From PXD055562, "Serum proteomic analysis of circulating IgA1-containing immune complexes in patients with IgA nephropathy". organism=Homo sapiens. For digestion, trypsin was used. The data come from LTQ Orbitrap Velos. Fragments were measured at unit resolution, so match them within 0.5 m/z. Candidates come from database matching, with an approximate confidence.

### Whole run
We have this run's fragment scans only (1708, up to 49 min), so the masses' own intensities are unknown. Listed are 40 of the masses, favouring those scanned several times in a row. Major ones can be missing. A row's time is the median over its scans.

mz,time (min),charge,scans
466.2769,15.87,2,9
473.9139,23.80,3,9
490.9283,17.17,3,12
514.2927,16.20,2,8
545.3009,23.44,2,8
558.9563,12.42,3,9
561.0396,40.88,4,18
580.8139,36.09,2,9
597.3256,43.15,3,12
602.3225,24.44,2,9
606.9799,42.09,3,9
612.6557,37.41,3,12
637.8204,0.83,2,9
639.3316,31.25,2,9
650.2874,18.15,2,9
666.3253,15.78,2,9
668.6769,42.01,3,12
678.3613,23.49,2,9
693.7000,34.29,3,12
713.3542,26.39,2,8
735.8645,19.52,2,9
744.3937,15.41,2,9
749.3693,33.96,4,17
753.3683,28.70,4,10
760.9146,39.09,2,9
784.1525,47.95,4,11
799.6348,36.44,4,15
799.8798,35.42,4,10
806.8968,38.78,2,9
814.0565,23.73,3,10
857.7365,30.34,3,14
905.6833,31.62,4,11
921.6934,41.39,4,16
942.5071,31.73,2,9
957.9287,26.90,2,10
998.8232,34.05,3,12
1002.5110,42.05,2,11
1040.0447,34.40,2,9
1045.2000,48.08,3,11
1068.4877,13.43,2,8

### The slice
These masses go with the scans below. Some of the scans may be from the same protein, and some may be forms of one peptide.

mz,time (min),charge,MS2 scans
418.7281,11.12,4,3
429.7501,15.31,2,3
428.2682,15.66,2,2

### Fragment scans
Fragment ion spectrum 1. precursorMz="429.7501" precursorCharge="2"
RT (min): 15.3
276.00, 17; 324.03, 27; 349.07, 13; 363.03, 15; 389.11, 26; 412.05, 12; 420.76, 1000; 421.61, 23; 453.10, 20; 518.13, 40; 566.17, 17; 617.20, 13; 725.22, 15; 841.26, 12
Best hit: QLVEIEK
ID confidence: good, 90%
From: Haptoglobin (HP, P00738) (or a close relative)
What each peak is: 276.00 is y_2 | 324.03 is b_3-NH3 | 389.11 is y_3 | 420.76 is precursor-H2O++ | 518.13 is y_4

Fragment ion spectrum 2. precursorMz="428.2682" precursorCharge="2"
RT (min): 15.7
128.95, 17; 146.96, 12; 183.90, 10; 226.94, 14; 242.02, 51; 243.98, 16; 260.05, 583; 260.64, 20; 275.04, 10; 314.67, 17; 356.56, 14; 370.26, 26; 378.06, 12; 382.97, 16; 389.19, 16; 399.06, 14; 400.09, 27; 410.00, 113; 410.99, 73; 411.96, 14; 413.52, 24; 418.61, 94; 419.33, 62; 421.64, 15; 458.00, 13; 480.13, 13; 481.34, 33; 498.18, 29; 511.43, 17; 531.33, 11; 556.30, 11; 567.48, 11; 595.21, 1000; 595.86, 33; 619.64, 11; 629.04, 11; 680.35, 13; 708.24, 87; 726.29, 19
Best hit: PEGKALLK
ID confidence: good, 95%
From: Apolipoprotein B-100 (APOB, P04114)
What each peak is: 260.05 is y_2 | 419.33 is precursor-H2O++

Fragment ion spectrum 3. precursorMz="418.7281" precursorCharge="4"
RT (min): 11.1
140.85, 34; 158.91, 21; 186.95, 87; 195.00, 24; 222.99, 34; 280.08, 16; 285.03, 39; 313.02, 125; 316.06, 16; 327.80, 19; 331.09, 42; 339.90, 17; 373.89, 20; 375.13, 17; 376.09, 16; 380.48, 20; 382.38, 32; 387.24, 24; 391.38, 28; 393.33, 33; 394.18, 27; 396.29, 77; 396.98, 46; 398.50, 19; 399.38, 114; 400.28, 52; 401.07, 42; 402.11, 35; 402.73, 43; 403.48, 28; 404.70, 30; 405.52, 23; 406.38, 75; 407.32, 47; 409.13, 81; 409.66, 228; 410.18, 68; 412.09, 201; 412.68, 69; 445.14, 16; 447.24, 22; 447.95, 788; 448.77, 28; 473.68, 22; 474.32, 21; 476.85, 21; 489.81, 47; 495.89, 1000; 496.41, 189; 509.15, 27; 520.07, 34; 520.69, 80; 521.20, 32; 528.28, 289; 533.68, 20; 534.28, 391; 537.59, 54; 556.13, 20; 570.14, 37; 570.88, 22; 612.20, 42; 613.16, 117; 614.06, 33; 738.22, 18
Best hit: SFHALVAARTGETGVR
ID confidence: good, 85%
From: Rho guanine nucleotide exchange factor TIAM1 (TIAM1, Q13009)
What each peak is: 186.95 is b_3++ | 331.09 is y_3 | 399.38 is b_8++ | 447.95 is b_13+++ | 528.28 is b_10++ or a_5

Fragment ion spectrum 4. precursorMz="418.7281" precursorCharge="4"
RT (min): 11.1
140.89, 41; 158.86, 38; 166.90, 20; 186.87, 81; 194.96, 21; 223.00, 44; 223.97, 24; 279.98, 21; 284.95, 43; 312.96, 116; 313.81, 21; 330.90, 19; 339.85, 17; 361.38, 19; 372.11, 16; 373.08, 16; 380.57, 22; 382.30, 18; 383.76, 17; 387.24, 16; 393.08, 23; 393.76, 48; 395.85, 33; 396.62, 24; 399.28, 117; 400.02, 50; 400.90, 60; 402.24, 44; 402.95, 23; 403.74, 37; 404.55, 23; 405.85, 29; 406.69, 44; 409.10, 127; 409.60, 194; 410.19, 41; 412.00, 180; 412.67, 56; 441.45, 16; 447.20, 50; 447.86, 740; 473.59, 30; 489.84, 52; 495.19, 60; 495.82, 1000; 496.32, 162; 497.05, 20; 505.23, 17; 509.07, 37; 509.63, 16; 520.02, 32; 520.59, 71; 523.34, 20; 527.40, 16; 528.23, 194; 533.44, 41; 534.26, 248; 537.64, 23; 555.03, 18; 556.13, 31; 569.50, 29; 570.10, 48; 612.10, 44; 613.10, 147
The same precursor as scan 3 and at about the same time. Recurring here: scan 3's b_3++, b_8++ and b_13+++.
Best hit: SFHALVAARTGETGVR
ID confidence: tentative, 50%
From: Rho guanine nucleotide exchange factor TIAM1 (TIAM1, Q13009), if the peptide is right
What each peak is: 186.87 is b_3++ | 399.28 is b_8++ | 447.86 is b_13+++ | 528.23 is b_10++ or a_5

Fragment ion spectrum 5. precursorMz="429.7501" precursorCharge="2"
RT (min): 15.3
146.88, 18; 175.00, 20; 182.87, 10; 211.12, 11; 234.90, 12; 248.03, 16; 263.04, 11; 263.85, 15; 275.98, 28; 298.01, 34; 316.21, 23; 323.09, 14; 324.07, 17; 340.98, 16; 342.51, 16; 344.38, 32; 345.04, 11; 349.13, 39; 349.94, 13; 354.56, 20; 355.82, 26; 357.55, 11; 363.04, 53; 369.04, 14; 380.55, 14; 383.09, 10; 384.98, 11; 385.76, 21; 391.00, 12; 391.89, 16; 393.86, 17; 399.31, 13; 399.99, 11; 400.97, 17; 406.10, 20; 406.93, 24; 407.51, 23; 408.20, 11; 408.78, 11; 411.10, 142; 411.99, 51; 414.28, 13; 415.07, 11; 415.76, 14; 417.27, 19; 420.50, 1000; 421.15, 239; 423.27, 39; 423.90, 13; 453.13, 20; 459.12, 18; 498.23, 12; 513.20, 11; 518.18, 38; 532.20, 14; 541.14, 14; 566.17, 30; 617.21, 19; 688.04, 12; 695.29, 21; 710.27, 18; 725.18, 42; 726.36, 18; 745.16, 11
Best hit: QLVEIEK
ID confidence: tentative, 55%
From: Haptoglobin (HP, P00738) (or a close relative), if the peptide is right
What each peak is: 275.98 is y_2 | 420.50 is precursor-H2O++ | 453.13 is b_4-NH3 | 518.18 is y_4 | 566.17 is b_5-NH3 | 695.29 is b_6-NH3

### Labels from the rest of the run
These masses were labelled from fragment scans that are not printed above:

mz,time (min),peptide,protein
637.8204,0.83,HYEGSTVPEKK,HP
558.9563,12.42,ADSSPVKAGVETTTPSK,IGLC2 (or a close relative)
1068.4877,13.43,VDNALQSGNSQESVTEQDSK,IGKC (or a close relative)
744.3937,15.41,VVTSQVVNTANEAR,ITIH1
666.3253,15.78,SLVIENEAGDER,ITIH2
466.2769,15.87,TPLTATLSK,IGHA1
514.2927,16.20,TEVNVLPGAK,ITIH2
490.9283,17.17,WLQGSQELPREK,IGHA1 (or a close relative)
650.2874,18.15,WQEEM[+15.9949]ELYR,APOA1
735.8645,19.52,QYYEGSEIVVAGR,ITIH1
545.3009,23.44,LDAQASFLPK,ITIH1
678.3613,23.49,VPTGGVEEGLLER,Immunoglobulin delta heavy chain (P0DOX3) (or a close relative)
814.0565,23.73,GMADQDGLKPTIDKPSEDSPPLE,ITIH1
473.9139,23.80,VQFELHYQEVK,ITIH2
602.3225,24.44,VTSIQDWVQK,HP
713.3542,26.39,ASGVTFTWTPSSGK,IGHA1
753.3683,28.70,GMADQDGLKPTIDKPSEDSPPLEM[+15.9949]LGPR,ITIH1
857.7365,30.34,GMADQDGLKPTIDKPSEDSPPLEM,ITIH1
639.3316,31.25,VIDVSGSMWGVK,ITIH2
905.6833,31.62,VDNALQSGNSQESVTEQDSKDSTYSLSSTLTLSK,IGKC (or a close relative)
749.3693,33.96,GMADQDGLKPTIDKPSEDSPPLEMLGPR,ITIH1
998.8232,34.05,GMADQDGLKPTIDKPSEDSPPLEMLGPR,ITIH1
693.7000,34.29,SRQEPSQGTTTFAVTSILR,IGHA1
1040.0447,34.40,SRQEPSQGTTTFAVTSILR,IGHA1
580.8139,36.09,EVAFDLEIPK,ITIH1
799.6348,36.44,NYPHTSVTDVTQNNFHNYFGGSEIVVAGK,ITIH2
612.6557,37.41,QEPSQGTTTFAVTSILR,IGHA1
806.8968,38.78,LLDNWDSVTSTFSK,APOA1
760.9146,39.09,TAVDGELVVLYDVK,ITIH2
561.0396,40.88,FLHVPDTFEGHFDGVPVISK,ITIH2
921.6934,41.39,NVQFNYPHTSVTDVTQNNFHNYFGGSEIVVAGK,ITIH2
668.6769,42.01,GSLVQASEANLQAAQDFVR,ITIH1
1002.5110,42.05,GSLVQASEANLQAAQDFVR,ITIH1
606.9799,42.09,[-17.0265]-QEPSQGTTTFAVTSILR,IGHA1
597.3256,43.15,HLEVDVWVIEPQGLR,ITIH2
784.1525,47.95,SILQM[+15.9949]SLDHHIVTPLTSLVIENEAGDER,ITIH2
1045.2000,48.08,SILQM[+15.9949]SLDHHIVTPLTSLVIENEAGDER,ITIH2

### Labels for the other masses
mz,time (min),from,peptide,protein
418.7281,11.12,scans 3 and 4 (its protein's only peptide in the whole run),SFHALVAARTGETGVR,TIAM1 (rests on one peptide)
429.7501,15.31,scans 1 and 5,QLVEIEK,HP (or a close relative)
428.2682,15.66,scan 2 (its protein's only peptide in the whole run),PEGKALLK,APOB (rests on one peptide)
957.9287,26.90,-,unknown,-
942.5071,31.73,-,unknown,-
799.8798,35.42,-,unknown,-